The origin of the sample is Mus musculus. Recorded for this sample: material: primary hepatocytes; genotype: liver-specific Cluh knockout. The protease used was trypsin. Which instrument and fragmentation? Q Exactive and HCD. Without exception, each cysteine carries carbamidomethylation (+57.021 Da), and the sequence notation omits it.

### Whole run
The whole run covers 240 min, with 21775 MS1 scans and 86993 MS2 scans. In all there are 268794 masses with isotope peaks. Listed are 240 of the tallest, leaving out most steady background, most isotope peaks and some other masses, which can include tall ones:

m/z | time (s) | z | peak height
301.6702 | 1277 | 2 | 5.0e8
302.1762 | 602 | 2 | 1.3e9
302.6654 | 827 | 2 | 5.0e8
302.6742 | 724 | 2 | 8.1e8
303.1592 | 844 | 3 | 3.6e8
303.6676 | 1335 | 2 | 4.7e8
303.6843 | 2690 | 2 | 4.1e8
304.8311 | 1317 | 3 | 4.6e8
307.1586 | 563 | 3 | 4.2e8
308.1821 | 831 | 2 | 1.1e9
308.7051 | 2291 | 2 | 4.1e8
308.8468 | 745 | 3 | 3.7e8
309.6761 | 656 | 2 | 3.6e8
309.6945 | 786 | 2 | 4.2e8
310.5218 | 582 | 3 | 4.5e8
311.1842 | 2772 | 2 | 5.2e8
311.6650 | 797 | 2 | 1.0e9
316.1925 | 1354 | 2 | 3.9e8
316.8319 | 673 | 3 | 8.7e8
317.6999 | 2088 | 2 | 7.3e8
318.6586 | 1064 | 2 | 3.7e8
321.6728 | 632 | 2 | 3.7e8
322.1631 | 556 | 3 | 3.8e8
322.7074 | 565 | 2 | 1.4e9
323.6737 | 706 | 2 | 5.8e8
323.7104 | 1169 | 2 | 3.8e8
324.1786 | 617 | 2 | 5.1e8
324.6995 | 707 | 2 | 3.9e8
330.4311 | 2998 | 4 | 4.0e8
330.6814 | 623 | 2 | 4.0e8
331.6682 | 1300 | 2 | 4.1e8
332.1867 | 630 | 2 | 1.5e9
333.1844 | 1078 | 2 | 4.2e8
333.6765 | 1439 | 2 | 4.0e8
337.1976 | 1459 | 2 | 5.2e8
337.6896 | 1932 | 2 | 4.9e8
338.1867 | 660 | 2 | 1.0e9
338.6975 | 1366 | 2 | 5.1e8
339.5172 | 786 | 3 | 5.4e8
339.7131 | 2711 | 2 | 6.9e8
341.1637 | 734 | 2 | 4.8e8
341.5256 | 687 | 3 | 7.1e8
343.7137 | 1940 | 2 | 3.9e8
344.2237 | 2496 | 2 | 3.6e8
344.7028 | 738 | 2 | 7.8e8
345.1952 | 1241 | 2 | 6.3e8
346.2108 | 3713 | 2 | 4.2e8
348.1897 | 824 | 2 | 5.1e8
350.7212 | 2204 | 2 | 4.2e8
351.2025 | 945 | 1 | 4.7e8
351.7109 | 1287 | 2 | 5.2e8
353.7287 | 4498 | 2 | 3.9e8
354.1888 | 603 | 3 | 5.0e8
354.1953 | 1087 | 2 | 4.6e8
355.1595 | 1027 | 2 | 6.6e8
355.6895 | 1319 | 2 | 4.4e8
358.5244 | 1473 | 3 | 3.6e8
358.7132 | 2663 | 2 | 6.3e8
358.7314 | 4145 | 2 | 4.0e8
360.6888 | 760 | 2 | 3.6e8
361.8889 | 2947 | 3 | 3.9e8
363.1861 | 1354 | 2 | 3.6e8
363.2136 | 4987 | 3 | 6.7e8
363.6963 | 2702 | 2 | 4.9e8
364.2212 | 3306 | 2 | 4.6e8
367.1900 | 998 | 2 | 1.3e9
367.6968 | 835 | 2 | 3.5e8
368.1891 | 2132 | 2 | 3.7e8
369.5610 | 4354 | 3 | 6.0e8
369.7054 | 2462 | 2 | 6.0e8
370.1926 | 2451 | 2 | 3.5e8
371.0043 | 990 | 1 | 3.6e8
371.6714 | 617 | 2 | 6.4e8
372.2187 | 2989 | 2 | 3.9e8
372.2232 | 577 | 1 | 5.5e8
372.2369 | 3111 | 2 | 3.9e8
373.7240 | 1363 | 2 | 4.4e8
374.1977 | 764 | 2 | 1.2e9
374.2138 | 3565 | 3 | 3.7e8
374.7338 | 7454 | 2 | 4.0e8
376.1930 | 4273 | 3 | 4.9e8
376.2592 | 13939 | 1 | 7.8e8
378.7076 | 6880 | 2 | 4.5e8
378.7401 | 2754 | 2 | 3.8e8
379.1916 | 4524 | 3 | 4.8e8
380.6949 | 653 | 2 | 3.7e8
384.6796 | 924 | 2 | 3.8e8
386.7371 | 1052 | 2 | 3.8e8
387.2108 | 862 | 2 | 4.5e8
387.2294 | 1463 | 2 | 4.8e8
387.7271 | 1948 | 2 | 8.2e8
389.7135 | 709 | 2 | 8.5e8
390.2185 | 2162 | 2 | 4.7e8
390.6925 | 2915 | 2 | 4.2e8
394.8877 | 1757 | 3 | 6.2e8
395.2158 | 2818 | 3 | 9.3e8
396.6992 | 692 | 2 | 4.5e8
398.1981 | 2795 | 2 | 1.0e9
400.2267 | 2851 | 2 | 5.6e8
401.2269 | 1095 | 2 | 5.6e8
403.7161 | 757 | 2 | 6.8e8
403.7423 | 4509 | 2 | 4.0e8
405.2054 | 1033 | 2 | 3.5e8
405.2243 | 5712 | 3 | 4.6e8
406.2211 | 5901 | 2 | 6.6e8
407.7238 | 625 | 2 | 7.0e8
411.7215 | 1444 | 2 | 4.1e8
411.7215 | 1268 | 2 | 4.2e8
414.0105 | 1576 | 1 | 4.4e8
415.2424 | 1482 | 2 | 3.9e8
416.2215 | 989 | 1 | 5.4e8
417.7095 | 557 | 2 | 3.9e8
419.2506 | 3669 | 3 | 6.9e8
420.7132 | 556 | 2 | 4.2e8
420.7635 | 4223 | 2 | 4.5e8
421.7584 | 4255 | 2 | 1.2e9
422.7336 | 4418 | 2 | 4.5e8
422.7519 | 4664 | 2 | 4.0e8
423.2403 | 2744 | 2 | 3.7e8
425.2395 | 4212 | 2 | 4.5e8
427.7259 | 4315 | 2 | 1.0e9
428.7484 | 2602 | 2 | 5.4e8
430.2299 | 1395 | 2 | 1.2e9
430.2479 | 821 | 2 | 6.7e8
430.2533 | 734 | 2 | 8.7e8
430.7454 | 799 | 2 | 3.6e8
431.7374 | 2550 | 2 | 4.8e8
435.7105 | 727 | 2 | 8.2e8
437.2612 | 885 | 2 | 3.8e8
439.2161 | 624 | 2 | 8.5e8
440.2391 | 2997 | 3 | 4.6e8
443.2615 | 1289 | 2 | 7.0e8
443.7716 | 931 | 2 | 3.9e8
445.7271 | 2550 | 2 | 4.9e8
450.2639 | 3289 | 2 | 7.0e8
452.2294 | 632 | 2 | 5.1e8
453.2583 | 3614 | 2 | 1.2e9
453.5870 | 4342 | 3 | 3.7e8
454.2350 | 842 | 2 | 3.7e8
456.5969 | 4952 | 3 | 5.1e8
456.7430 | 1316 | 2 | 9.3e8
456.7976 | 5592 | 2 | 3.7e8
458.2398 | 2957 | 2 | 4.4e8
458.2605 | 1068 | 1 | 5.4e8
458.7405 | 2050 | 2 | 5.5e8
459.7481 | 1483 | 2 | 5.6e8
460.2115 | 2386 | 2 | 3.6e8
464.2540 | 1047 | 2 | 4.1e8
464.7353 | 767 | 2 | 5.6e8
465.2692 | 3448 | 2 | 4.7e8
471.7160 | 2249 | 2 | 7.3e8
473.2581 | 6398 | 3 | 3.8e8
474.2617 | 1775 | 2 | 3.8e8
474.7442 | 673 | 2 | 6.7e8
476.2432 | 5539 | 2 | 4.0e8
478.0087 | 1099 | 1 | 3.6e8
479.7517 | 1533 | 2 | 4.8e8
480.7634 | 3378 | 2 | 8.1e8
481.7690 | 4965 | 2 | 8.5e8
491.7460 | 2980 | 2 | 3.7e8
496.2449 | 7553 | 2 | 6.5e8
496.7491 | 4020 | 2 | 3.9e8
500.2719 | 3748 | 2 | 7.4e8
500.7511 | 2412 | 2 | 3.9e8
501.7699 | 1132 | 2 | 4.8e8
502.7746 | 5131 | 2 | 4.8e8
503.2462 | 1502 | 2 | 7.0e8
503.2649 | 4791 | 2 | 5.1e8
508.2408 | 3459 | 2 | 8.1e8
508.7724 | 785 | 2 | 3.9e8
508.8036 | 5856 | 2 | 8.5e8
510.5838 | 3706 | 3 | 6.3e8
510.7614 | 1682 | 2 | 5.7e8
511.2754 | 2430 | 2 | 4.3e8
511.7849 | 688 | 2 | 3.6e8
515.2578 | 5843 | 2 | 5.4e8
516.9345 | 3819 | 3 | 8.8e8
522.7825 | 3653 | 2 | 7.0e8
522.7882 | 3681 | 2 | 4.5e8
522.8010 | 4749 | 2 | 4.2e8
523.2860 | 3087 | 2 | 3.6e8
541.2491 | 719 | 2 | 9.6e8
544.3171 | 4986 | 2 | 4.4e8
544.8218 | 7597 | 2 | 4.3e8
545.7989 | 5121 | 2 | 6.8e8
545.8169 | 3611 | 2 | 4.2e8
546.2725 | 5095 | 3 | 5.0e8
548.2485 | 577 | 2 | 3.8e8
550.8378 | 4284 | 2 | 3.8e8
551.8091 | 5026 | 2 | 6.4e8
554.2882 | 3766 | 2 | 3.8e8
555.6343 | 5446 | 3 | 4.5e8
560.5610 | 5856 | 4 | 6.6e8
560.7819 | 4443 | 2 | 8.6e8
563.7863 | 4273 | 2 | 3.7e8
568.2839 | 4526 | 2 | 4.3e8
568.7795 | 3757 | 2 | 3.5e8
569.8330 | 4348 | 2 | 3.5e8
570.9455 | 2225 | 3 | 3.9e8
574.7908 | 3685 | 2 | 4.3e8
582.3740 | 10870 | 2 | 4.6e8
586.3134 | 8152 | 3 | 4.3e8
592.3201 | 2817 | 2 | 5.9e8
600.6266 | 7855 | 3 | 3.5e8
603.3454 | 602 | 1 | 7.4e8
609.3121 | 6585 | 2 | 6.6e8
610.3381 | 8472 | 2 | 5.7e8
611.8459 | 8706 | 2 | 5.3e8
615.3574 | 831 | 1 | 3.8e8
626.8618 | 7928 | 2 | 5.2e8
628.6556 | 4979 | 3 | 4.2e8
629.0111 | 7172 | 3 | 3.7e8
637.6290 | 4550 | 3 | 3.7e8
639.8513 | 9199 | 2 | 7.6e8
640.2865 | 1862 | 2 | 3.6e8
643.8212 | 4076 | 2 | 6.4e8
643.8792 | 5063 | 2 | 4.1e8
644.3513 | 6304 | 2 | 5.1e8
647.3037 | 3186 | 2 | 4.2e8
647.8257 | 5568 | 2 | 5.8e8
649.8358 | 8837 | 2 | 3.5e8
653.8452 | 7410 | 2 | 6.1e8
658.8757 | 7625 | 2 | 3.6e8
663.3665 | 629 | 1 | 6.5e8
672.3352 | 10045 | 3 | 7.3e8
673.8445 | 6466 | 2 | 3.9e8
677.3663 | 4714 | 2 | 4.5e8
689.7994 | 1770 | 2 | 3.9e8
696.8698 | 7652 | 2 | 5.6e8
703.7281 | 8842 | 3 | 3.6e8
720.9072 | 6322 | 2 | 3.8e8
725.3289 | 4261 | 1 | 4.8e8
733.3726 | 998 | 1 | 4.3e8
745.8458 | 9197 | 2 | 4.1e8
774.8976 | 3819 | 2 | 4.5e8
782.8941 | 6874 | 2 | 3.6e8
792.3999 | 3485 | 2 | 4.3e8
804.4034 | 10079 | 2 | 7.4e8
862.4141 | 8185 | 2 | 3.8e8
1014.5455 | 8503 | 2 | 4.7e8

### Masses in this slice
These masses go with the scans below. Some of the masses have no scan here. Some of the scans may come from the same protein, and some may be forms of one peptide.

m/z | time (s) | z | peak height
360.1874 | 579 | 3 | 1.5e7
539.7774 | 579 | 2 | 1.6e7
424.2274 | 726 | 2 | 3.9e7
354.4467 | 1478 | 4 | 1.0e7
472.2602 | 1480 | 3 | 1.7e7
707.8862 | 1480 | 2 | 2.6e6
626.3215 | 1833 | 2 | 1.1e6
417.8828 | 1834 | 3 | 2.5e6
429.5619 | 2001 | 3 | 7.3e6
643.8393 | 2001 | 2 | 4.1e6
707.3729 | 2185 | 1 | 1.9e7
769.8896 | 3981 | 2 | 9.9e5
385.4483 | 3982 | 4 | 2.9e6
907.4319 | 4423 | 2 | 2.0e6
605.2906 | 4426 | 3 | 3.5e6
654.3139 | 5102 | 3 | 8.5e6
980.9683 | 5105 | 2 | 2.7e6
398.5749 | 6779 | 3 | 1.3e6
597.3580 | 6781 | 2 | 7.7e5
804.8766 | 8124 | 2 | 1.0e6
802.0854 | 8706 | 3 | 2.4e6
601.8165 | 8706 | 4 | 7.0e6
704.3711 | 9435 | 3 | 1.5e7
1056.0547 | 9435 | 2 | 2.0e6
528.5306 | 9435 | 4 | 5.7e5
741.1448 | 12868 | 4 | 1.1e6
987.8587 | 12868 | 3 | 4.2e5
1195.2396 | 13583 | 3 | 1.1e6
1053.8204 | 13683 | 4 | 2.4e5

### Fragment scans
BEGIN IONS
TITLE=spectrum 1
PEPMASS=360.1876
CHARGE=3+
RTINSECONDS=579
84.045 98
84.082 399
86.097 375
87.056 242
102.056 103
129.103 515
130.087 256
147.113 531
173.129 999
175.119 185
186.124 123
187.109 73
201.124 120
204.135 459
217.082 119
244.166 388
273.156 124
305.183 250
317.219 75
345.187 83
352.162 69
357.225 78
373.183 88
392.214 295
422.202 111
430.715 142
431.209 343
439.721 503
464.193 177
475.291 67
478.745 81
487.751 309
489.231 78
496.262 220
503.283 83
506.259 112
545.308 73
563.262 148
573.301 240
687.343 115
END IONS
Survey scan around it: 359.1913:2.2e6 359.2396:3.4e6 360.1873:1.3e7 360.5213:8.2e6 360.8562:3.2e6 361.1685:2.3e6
Candidate: SLRSENSTGK (99%)
Source protein: Atypical kinase COQ8A, mitochondrial (Coq8a, Q60936)
Identified fragments: 173.13 is a2, 147.11 is y1, 129.10 is y1-H2O, 439.72 is y8(2+), 204.14 is y2, 84.08 is Imm-K-NH3, 86.10 is Imm-L/I, 431.21 is y8-NH3(2+), 487.75 is y9-NH3(2+), 392.21 is y4, 130.09 is y1-NH3, 305.18 is y3, 87.06 is Imm-N, 573.30 is b5, 496.26 is y9(2+), 430.72 is y8-H2O(2+), 186.12 is y2-H2O, 201.12 is b2, 217.08 is int. SE, 687.34 is b6, 506.26 is y5, 102.06 is Imm-E, 84.05 is Imm-E-H2O, 373.18 is int. RSE, 357.23 is b3, 489.23 is y5-NH3, 187.11 is y2-NH3, 545.31 is a5

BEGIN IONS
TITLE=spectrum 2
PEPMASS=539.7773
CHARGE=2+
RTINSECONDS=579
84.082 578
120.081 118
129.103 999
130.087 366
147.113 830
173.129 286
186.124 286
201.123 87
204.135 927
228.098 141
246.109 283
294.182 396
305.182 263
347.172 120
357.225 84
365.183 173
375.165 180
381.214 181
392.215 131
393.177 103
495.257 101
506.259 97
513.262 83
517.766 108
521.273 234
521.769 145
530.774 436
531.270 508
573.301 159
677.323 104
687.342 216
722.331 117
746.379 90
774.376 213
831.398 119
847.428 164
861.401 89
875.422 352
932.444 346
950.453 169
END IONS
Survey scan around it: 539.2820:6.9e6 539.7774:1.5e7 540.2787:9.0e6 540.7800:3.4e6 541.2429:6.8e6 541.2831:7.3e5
The same neutral mass as scan 1, at another charge and at about the same time. The peaks in common include scan 1's b3, b5, b6, y1, y2, y3, y4 and y5.
Candidate: SLRSENSTGK (99%)
Source protein: Atypical kinase COQ8A, mitochondrial (Coq8a, Q60936)
Identified fragments: 129.10 is y1-H2O, 204.14 is y2, 147.11 is y1, 84.08 is Imm-K-NH3, 531.27 is p-NH3(2+), 530.77 is p-H2O(2+), 130.09 is y1-NH3, 875.42 is b8, 932.44 is b9, 173.13 is a2, 186.12 is y2-H2O, 246.11 is int. STG, 305.18 is y3, 687.34 is b6, 774.38 is b7, 847.43 is a8, 573.30 is b5, 228.10 is int. STG-H2O, 392.22 is y4, 722.33 is y7, 506.26 is y5, 746.38 is a7, 861.40 is y8-NH3, 201.12 is b2, 357.23 is b3

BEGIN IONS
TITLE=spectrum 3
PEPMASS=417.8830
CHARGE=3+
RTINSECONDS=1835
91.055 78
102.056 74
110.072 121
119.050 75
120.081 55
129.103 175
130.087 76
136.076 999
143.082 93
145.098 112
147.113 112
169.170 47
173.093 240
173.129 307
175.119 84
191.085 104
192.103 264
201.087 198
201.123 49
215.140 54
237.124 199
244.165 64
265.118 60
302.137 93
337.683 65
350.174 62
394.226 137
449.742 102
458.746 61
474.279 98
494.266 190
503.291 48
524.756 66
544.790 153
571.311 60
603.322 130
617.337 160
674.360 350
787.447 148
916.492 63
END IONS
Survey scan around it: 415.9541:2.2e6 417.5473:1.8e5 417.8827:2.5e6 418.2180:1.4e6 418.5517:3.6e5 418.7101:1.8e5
Candidate: YTAEIAENRGK (99%)
Source protein: Receptor-type tyrosine-protein phosphatase eta (Ptprj, Q64455)
Identified fragments: 136.08 is Imm-Y, 674.36 is y6, 173.09 is int. TA, 237.12 is a2, 201.09 is int. AE, 494.27 is y9(2+), 129.10 is y1-H2O, 544.79 is y10(2+), 787.45 is y7, 394.23 is y7(2+), 603.32 is y5, 145.10 is int. TA-CO, 147.11 is y1, 449.74 is y8-H2O(2+), 474.28 is y4, 302.14 is int. TAE, 130.09 is y1-NH3, 102.06 is Imm-E, 524.76 is b9(2+), 337.68 is y6(2+), 916.49 is y8, 458.75 is y8(2+), 265.12 is b2

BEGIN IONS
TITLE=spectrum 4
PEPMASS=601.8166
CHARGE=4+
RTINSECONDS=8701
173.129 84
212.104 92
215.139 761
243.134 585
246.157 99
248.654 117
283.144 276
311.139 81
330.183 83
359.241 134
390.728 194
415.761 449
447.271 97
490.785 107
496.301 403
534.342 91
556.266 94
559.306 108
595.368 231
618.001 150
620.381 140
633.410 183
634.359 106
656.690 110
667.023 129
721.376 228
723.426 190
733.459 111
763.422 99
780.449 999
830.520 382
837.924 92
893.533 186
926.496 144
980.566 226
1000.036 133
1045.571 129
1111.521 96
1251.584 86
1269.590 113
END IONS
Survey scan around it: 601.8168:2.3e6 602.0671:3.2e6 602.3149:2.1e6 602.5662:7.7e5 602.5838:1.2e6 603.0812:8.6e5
Candidate: LEYFEERPFAAASIGQVHLAR (99%)
Source protein: Atypical kinase COQ8A, mitochondrial (Coq8a, Q60936)
Identified fragments: 780.45 is y7, 215.14 is a2, 243.13 is b2, 496.30 is y4, 283.14 is int. YF-CO, 595.37 is y5, 721.38 is y19(3+), 980.57 is y9, 390.73 is y7(2+), 723.43 is y6, 893.53 is y8, 618.00 is y17(3+), 926.50 is y17(2+), 359.24 is y3, 1000.04 is y18(2+), 667.02 is y18(3+), 248.65 is y4(2+), 490.79 is y9(2+), 763.42 is y7-NH3, 246.16 is y2, 447.27 is y8(2+), 311.14 is int. YF

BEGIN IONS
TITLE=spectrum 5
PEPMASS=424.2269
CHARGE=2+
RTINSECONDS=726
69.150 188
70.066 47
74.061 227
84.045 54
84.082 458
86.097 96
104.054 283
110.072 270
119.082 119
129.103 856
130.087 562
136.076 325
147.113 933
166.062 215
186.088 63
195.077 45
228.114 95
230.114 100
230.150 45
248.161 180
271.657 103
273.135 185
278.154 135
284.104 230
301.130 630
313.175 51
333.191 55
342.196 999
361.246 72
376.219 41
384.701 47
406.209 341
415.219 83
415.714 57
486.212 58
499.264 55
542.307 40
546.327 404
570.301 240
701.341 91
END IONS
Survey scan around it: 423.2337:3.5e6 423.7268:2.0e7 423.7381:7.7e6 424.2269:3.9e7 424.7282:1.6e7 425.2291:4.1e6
Candidate: YHGQLTK via the M+1 peak (75%)
Identified fragments: 342.20 is y6(2+), 147.11 is y1, 129.10 is y1-H2O, 301.13 is b2, 130.09 is y1-NH3, 84.08 is Imm-K-NH3, 546.33 is y5, 136.08 is Imm-Y, 110.07 is Imm-H, 74.06 is Imm-T, 273.14 is a2, 248.16 is y2, 86.10 is Imm-L/I, 415.22 is p-NH3(2+), 361.25 is y3, 186.09 is int. GQ, 486.21 is b4, 333.19 is y6-H2O(2+), 84.05 is Imm-Q-NH3, 230.15 is y2-H2O

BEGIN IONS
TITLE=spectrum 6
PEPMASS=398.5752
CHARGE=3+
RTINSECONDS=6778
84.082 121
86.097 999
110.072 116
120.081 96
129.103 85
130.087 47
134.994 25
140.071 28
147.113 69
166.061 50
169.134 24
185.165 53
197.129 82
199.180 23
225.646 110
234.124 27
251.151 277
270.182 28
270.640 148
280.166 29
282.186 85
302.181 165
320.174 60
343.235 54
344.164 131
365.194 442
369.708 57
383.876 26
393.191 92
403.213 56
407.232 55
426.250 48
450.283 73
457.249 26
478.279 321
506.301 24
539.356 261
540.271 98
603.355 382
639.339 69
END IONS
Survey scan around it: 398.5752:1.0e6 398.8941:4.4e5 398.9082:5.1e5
Candidate: IHNLIPVM(ox)LK (99%)
Source protein: Atypical kinase COQ8A, mitochondrial (Coq8a, Q60936)
Identified fragments: 86.10 is Imm-L/I, 365.19 is b3, 603.36 is y5, 478.28 is b4, 251.15 is b2, 539.36 is y5-CH4SO, 302.18 is y5(2+), 344.16 is int. PVM(ox), 84.08 is Imm-K-NH3, 110.07 is Imm-H, 129.10 is y1-H2O, 197.13 is int. PV, 450.28 is a4, 147.11 is y1, 407.23 is y3, 343.24 is y3-CH4SO, 130.09 is y1-NH3, 270.18 is y5-CH4SO(2+), 457.25 is int. IPVM(ox), 506.30 is y4, 169.13 is int. PV-CO

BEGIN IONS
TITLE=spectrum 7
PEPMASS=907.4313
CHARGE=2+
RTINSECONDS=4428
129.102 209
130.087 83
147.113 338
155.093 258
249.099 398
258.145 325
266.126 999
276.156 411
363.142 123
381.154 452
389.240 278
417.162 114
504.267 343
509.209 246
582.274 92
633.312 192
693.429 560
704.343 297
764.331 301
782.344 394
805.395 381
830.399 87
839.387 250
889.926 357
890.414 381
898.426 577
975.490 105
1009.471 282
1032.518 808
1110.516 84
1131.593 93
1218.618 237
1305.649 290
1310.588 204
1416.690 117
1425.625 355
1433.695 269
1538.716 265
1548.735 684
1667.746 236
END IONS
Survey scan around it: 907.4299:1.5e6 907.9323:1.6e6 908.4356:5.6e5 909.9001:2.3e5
Candidate: HQDQSSVGGLTAEDIEK (99%)
Source protein: Atypical kinase COQ8A, mitochondrial (Coq8a, Q60936)
Identified fragments: 266.13 is b2, 1032.52 is y10, 1548.74 is y15, 898.43 is p-H2O(2+), 381.15 is b3, 276.16 is y2, 249.10 is b2-NH3, 782.34 is b7, 805.40 is y7, 1425.63 is b14, 504.27 is y4, 147.11 is y1, 258.15 is y2-H2O, 764.33 is b7-H2O, 704.34 is y6, 1305.65 is y13, 1009.47 is b10, 389.24 is y3, 1433.70 is y14, 1538.72 is b15, 509.21 is b4, 1218.62 is y12, 1667.75 is b16, 129.10 is y1-H2O, 1310.59 is b13, 633.31 is y5, 363.14 is b3-H2O, 1416.69 is y14-NH3, 417.16 is int. TAED, 975.49 is y9, 1131.59 is y11, 582.27 is b12-H2O(2+), 830.40 is y16-NH3(2+), 1110.52 is b11, 130.09 is y1-NH3

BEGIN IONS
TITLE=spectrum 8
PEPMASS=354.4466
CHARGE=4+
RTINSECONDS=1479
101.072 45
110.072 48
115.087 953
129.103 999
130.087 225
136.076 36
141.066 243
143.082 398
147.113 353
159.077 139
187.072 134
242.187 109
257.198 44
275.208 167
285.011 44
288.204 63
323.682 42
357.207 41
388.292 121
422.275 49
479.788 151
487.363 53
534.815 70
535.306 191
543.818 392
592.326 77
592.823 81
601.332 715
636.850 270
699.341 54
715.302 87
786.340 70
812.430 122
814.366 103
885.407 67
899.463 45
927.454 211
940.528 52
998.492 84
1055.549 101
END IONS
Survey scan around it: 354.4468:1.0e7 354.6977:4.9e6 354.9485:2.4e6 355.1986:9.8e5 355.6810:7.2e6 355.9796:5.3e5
Candidate: AAADQDREAVLKK (99%)
Source protein: Atypical kinase COQ8A, mitochondrial (Coq8a, Q60936)
Identified fragments: 129.10 is y1-H2O, 115.09 is a2, 601.33 is y10(2+), 143.08 is b2, 543.82 is y9(2+), 147.11 is y1, 636.85 is y11(2+), 130.09 is y1-NH3, 535.31 is y9-NH3(2+), 275.21 is y2, 479.79 is y8(2+), 159.08 is int. AD-CO, 187.07 is int. AD, 388.29 is y3, 242.19 is int. LK, 592.82 is y10-NH3(2+), 592.33 is y10-H2O(2+), 534.82 is y9-H2O(2+), 487.36 is y4, 422.28 is y7(2+), 101.07 is Imm-Q, 257.20 is y2-H2O

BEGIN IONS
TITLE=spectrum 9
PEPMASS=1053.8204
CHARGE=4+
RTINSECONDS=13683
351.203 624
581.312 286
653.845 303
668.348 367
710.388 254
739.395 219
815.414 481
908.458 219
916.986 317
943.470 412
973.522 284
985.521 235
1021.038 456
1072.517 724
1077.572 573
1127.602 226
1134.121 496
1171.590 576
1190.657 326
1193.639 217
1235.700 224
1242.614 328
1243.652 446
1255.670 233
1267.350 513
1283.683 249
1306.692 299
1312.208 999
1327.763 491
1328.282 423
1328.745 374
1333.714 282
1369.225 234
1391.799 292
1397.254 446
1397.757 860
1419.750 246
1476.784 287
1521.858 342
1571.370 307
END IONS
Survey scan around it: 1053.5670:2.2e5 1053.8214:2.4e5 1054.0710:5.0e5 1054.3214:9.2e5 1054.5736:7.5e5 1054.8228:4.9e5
Candidate: LTQAAVETHLQNLGLGGELLLAARALQSTAVEQFSMVFGK (99%)
Source protein: Atypical kinase COQ8A, mitochondrial (Coq8a, Q60936)
Identified fragments: 1312.21 is y25(2+), 1397.76 is y27(2+) M+1, 1072.52 is y9, 351.20 is y3, 1171.59 is y10, 1077.57 is y20(2+), 1134.12 is y21(2+), 1327.76 is b26(2+), 815.41 is y7, 1021.04 is y19(2+), 1397.25 is y27(2+), 943.47 is y8, 668.35 is y6, 1242.61 is y11, 1190.66 is y22(2+), 916.99 is b18(2+), 653.85 is b12(2+), 1306.69 is b12, 1391.80 is b27(2+), 1476.78 is b14, 581.31 is y5, 973.52 is b19(2+), 710.39 is b13(2+), 1283.68 is y24(2+), 1419.75 is b13, 985.52 is y18(2+), 1235.70 is b24(2+), 908.46 is b18-NH3(2+)

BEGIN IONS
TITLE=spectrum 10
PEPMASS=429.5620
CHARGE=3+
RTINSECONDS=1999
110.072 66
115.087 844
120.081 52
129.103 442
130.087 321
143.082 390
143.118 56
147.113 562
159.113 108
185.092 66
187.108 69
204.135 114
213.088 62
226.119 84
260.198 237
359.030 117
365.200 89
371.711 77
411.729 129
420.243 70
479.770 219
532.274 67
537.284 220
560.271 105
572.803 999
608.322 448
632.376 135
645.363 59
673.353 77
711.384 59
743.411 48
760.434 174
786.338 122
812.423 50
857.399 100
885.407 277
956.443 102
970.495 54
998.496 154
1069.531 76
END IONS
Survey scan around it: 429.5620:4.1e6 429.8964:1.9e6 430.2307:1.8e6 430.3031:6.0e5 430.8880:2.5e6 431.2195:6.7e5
Relative to scan 8, the neutral mass is about 128.09 Da lighter. Shared peaks include that scan's b2 and y1. Shifted by that mass, divided by the ion's charge: that scan's y3 to 260.20 (y2 here), y9(2+) to 479.77 (y8(2+) here), y10(2+) to 537.28 (y9(2+) here), y11(2+) to 572.80 (y10(2+) here).
Candidate: AAADQDREAVLK (99%)
Source protein: Atypical kinase COQ8A, mitochondrial (Coq8a, Q60936)
Identified fragments: 572.80 is y10(2+), 115.09 is a2, 147.11 is y1, 608.32 is y11(2+), 129.10 is y1-H2O, 143.08 is b2, 130.09 is y1-NH3, 260.20 is y2, 537.28 is y9(2+), 479.77 is y8(2+)

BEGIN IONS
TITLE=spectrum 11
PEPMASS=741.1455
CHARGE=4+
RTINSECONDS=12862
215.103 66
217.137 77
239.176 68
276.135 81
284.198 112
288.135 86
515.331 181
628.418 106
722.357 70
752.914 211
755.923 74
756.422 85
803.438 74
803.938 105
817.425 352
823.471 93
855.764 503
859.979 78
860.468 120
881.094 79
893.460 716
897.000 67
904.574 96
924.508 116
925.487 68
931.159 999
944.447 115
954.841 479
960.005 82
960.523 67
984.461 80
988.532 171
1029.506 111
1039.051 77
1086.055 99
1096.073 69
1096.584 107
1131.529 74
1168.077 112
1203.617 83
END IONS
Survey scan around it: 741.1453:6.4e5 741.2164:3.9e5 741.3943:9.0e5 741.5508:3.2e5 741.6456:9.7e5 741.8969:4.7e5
Candidate: VALLDFGATREYDRSFTDLYIQVIR (90%)
Source protein: Atypical kinase COQ8A, mitochondrial (Coq8a, Q60936)
Identified fragments: 931.16 is y23(3+), 893.46 is y22(3+), 855.76 is y21(3+), 954.84 is y24(3+), 817.43 is y20(3+), 515.33 is y4, 284.20 is b3, 1029.51 is b18(2+), 628.42 is y5, 1086.06 is b19(2+), 904.57 is y7, 756.42 is y12(2+) M+1, 276.14 is int. FGA, 755.92 is y12(2+)

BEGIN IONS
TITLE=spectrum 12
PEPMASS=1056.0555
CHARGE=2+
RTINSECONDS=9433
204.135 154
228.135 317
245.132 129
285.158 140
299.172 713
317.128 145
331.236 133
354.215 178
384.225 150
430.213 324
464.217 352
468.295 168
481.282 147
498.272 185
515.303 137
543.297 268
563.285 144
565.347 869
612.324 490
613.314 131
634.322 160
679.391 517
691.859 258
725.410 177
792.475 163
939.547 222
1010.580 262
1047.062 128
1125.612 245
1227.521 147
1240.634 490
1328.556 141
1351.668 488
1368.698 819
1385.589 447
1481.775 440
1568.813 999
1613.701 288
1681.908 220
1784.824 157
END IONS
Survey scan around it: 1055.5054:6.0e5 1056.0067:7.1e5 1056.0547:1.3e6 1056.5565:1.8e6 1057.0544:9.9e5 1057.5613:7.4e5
Candidate: LGQMLSIQDDAFINPHLAK (99%)
Source protein: Atypical kinase COQ8A, mitochondrial (Coq8a, Q60936)
Identified fragments: 1568.81 is y14, 565.35 is y5, 1368.70 is y12, 299.17 is b3, 679.39 is y6, 612.32 is b6-H2O, 1240.63 is y11, 1351.67 is y12-NH3, 1481.78 is y13, 430.21 is b4, 228.14 is int. IN, 543.30 is b5, 1010.58 is y9, 1125.61 is y10, 939.55 is y8, 1681.91 is y15, 725.41 is b7-H2O, 468.30 is y4, 792.48 is y7, 317.13 is int. GQM, 515.30 is a5, 331.24 is y3, 245.13 is int. ML

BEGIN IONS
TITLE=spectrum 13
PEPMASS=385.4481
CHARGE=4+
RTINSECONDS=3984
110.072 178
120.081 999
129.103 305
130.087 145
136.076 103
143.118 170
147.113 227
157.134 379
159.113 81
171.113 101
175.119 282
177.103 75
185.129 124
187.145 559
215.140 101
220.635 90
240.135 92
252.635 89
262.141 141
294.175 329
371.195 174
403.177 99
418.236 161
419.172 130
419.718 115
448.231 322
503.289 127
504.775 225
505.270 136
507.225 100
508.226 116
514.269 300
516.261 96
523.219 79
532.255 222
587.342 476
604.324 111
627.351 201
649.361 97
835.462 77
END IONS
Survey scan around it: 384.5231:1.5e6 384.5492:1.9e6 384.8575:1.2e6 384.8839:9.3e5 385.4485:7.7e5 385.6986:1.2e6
Candidate: TLNSDLGPHWRDK (99%)
Source protein: Atypical kinase COQ8A, mitochondrial (Coq8a, Q60936)
Identified fragments: 187.15 is a2, 448.23 is y7(2+), 129.10 is y1-H2O, 147.11 is y1, 504.78 is y8(2+), 110.07 is Imm-H, 371.20 is y5(2+), 130.09 is y1-NH3, 262.14 is y2, 419.72 is y6(2+), 604.32 is y4, 215.14 is b2

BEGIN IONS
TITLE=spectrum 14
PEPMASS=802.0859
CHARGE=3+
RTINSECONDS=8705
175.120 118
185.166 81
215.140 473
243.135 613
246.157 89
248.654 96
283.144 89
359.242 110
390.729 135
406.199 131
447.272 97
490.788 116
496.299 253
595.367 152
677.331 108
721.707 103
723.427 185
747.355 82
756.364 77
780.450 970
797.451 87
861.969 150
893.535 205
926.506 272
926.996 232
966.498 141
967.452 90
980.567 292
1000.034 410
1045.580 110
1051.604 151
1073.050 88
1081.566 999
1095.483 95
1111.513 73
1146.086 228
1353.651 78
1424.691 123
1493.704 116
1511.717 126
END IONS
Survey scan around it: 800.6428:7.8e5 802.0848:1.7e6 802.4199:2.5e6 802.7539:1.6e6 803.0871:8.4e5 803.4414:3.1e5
The same neutral mass as scan 4, in a different charge state and at about the same time. Shared peaks include scan 4's y7, y7(2+), y8, y8(2+), y9, y9(2+), y17(2+) and y18(2+).
Candidate: LEYFEERPFAAASIGQVHLAR (99%)
Source protein: Atypical kinase COQ8A, mitochondrial (Coq8a, Q60936)
Identified fragments: 1081.57 is y19(2+), 780.45 is y7, 243.14 is b2, 215.14 is a2, 1000.03 is y18(2+), 980.57 is y9, 926.51 is y17(2+), 496.30 is y4, 1146.09 is y20(2+), 893.54 is y8, 723.43 is y6, 595.37 is y5, 1051.60 is y10, 861.97 is y16(2+), 390.73 is y7(2+), 406.20 is b3, 1511.72 is b13, 1424.69 is b12, 175.12 is y1, 1493.70 is b13-H2O, 490.79 is y9(2+), 359.24 is y3, 677.33 is b11(2+), 447.27 is y8(2+), 248.65 is y4(2+), 967.45 is b7, 246.16 is y2, 1073.05 is y19-NH3(2+), 797.45 is y15(2+), 747.36 is b13-H2O(2+), 1353.65 is b11, 756.36 is b13(2+)

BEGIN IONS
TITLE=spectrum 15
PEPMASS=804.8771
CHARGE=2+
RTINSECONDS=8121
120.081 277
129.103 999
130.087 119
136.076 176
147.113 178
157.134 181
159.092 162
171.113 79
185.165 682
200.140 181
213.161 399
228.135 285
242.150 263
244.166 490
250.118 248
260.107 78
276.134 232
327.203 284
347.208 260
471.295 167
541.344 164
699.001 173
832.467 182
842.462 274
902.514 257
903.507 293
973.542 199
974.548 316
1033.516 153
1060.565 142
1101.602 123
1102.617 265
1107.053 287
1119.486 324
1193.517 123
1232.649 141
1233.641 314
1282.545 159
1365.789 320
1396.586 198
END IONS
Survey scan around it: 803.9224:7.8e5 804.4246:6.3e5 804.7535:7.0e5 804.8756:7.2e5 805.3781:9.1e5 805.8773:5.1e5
Candidate: none found

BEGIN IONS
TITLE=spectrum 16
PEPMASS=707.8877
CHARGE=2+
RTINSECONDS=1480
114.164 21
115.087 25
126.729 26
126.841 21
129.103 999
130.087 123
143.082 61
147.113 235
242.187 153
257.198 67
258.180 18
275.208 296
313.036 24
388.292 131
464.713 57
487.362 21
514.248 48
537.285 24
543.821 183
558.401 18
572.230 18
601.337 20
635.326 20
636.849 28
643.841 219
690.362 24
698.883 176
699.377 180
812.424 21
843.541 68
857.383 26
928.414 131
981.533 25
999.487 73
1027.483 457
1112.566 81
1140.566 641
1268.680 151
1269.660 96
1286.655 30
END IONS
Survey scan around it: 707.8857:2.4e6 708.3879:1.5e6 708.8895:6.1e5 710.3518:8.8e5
The same neutral mass as scan 8, at another charge and at about the same time. The peaks in common include that scan's b2, y1, y2, y3, y4, y9(2+), y10(2+) and y11(2+).
Candidate: AAADQDREAVLKK (99%)
Source protein: Atypical kinase COQ8A, mitochondrial (Coq8a, Q60936)
Identified fragments: 129.10 is y1-H2O, 1140.57 is b11, 1027.48 is b10, 275.21 is y2, 147.11 is y1, 543.82 is y9(2+), 699.38 is p-NH3(2+), 698.88 is p-H2O(2+), 242.19 is int. LK, 1268.68 is b12, 388.29 is y3, 928.41 is b9, 130.09 is y1-NH3, 1112.57 is a11, 999.49 is a10, 843.54 is y7, 257.20 is y2-H2O, 143.08 is b2, 464.71 is b9(2+), 514.25 is b10(2+), 636.85 is y11(2+), 857.38 is b8, 115.09 is a2, 487.36 is y4, 601.34 is y10(2+), 558.40 is y5, 572.23 is b6, 258.18 is y2-NH3

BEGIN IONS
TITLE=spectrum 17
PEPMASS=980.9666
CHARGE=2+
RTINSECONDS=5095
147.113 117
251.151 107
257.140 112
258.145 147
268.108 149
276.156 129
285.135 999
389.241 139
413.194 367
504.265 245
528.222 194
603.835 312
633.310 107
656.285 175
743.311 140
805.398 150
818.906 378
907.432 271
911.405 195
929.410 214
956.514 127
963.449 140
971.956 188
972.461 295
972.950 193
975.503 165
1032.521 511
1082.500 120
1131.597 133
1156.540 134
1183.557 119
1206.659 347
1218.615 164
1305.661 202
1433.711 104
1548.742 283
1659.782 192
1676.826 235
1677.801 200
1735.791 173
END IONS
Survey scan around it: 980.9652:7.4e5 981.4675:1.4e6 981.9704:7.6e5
Compared with scan 7, this peptide measures about 147.07 Da heavier. Shared peaks include scan 7's y7, y9, y10, y11, y12, y13, y14 and y15. Moved by the same mass: that scan's b2 to 413.19 (b3 here), b3 to 528.22 (b4 here), b4 to 656.29 (b5 here), b7 to 929.41 (b8 here), b10 to 1156.54 (b11 here).
Candidate: FHQDQSSVGGLTAEDIEK (99%)
Source protein: Atypical kinase COQ8A, mitochondrial (Coq8a, Q60936)
Identified fragments: 285.14 is b2, 1032.52 is y10, 413.19 is b3, 972.46 is p-NH3(2+), 1548.74 is y15, 907.43 is y17(2+), 504.27 is y4, 929.41 is b8, 1305.66 is y13, 911.41 is b8-H2O, 528.22 is b4, 1659.78 is y16-NH3, 971.96 is p-H2O(2+), 656.29 is b5, 975.50 is y9, 1218.62 is y12, 805.40 is y7, 258.15 is y2-H2O, 743.31 is b6, 389.24 is y3, 1156.54 is b11, 1131.60 is y11, 276.16 is y2, 147.11 is y1, 257.14 is a2, 633.31 is y5, 1433.71 is y14

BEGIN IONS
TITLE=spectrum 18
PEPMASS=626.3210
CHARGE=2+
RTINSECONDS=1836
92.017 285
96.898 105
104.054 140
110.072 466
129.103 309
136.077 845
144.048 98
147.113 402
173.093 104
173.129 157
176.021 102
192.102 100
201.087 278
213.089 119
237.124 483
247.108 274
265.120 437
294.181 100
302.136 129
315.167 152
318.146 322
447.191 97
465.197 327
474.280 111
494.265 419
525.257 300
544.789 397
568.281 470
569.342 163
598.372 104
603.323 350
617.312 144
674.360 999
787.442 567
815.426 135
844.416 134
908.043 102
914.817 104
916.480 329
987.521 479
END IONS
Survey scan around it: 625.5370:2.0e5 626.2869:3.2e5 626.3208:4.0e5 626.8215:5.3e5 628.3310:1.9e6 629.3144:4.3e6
Same neutral mass as scan 3, in a different charge state and at about the same time. Recurring here: that scan's y1, y4, y5, y6, y7, y8, y9(2+) and y10(2+).
Candidate: YTAEIAENRGK (99%)
Source protein: Receptor-type tyrosine-protein phosphatase eta (Ptprj, Q64455)
Identified fragments: 674.36 is y6, 136.08 is Imm-Y, 787.44 is y7, 237.12 is a2, 987.52 is y9, 265.12 is b2, 494.27 is y9(2+), 147.11 is y1, 544.79 is y10(2+), 603.32 is y5, 916.48 is y8, 465.20 is b4, 318.15 is b3-H2O, 129.10 is y1-H2O, 201.09 is int. AE, 247.11 is b2-H2O, 617.31 is p-H2O(2+), 302.14 is int. TAE, 474.28 is y4, 173.09 is int. TA, 447.19 is b4-H2O

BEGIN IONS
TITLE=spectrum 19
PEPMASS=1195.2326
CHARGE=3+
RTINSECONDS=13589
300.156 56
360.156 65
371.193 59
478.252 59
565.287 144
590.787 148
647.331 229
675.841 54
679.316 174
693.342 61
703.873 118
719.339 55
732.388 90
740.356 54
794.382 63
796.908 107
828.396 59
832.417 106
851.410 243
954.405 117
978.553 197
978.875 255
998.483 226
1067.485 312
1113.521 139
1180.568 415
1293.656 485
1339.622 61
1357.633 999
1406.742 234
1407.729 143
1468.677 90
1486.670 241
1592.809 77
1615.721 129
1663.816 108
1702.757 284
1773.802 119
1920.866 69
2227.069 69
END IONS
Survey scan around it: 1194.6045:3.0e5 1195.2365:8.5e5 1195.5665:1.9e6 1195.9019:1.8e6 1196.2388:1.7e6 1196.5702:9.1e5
Candidate: AMEDAHLDAILILGEAFASEEPFDFGTQSTTEK (99%)
Source protein: Atypical kinase COQ8A, mitochondrial (Coq8a, Q60936)
Identified fragments: 1357.63 is y12, 1293.66 is b12, 1180.57 is b11, 1067.49 is b10, 1702.76 is y15, 851.41 is y8, 1486.67 is y13, 1406.74 is b13, 647.33 is b12(2+), 998.48 is y9, 679.32 is y12(2+), 590.79 is b11(2+), 565.29 is y5, 1113.52 is y10, 1615.72 is y14, 1773.80 is y16, 703.87 is b13(2+), 954.41 is b9, 1663.82 is b16, 796.91 is b15(2+), 832.42 is b16(2+), 732.39 is b14(2+), 1468.68 is y13-H2O, 1592.81 is b15, 1920.87 is y17, 2227.07 is b21, 360.16 is int. PFD, 794.38 is y7, 693.34 is y6, 1339.62 is y12-H2O, 478.25 is y4, 371.19 is int. LGEA, 300.16 is int. LDA

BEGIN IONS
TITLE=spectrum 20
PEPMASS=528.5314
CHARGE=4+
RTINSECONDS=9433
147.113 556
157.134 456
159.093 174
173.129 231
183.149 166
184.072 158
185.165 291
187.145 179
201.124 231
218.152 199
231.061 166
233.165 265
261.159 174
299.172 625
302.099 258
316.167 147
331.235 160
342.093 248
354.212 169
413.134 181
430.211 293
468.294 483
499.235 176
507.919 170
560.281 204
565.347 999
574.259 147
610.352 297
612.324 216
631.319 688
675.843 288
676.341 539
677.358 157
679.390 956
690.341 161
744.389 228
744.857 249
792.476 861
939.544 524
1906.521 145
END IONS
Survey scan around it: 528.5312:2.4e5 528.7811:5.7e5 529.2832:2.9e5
The same neutral mass as scan 12, at another charge and at about the same time. Recurring here: scan 12's b3, b4, y3, y4, y5, y6, y7 and y8.
Candidate: LGQMLSIQDDAFINPHLAK (99%)
Source protein: Atypical kinase COQ8A, mitochondrial (Coq8a, Q60936)
Identified fragments: 565.35 is y5, 679.39 is y6, 792.48 is y7, 299.17 is b3, 147.11 is y1, 676.34 is y12-NH3(2+), 939.54 is y8, 468.29 is y4, 430.21 is b4, 675.84 is y12-H2O(2+), 233.17 is int. FI-CO, 302.10 is int. DDA, 201.12 is y2-NH3, 612.32 is b6-H2O, 218.15 is y2, 261.16 is int. FI, 231.06 is int. DD, 331.24 is y3

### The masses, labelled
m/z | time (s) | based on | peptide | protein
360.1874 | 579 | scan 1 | SLRSENSTGK | Coq8a
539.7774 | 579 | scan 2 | SLRSENSTGK | Coq8a
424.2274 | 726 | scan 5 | YHGQLTK via the M+1 peak (uncertain) | -
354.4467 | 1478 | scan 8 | AAADQDREAVLKK | Coq8a
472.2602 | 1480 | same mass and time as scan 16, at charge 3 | AAADQDREAVLKK | Coq8a
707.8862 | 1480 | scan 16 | AAADQDREAVLKK | Coq8a
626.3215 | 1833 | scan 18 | YTAEIAENRGK | Ptprj
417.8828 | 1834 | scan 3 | YTAEIAENRGK | Ptprj
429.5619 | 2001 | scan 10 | AAADQDREAVLK | Coq8a
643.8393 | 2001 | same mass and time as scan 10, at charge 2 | AAADQDREAVLK | Coq8a
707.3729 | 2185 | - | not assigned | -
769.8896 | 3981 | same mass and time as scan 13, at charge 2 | TLNSDLGPHWRDK | Coq8a
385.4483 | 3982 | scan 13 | TLNSDLGPHWRDK | Coq8a
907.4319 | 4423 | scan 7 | HQDQSSVGGLTAEDIEK | Coq8a
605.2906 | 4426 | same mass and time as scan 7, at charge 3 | HQDQSSVGGLTAEDIEK | Coq8a
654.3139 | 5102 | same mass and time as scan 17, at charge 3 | FHQDQSSVGGLTAEDIEK | Coq8a
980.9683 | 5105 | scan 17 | FHQDQSSVGGLTAEDIEK | Coq8a
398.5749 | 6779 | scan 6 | IHNLIPVM(ox)LK | Coq8a
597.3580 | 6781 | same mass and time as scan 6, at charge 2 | IHNLIPVM(ox)LK | Coq8a
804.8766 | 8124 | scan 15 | not assigned | -
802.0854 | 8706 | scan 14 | LEYFEERPFAAASIGQVHLAR | Coq8a
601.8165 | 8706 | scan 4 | LEYFEERPFAAASIGQVHLAR | Coq8a
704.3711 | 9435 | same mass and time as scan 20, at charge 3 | LGQMLSIQDDAFINPHLAK | Coq8a
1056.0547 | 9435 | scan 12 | LGQMLSIQDDAFINPHLAK | Coq8a
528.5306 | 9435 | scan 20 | LGQMLSIQDDAFINPHLAK | Coq8a
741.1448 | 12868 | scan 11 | VALLDFGATREYDRSFTDLYIQVIR | Coq8a
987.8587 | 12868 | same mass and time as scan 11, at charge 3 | VALLDFGATREYDRSFTDLYIQVIR | Coq8a
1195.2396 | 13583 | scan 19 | AMEDAHLDAILILGEAFASEEPFDFGTQSTTEK | Coq8a
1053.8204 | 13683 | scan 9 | LTQAAVETHLQNLGLGGELLLAARALQSTAVEQFSMVFGK | Coq8a

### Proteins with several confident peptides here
- Scans 1, 2, 4, 6, 7, 8, 9, 10, 11, 12, 13, 14, 16, 17, 19 and 20: 12 peptides of Atypical kinase COQ8A, mitochondrial (Coq8a, Q60936). These scans cover residues 18-57, 160-177, 233-242, 274-292, 312-345, 500-537 and 551-593 of its 645 residues.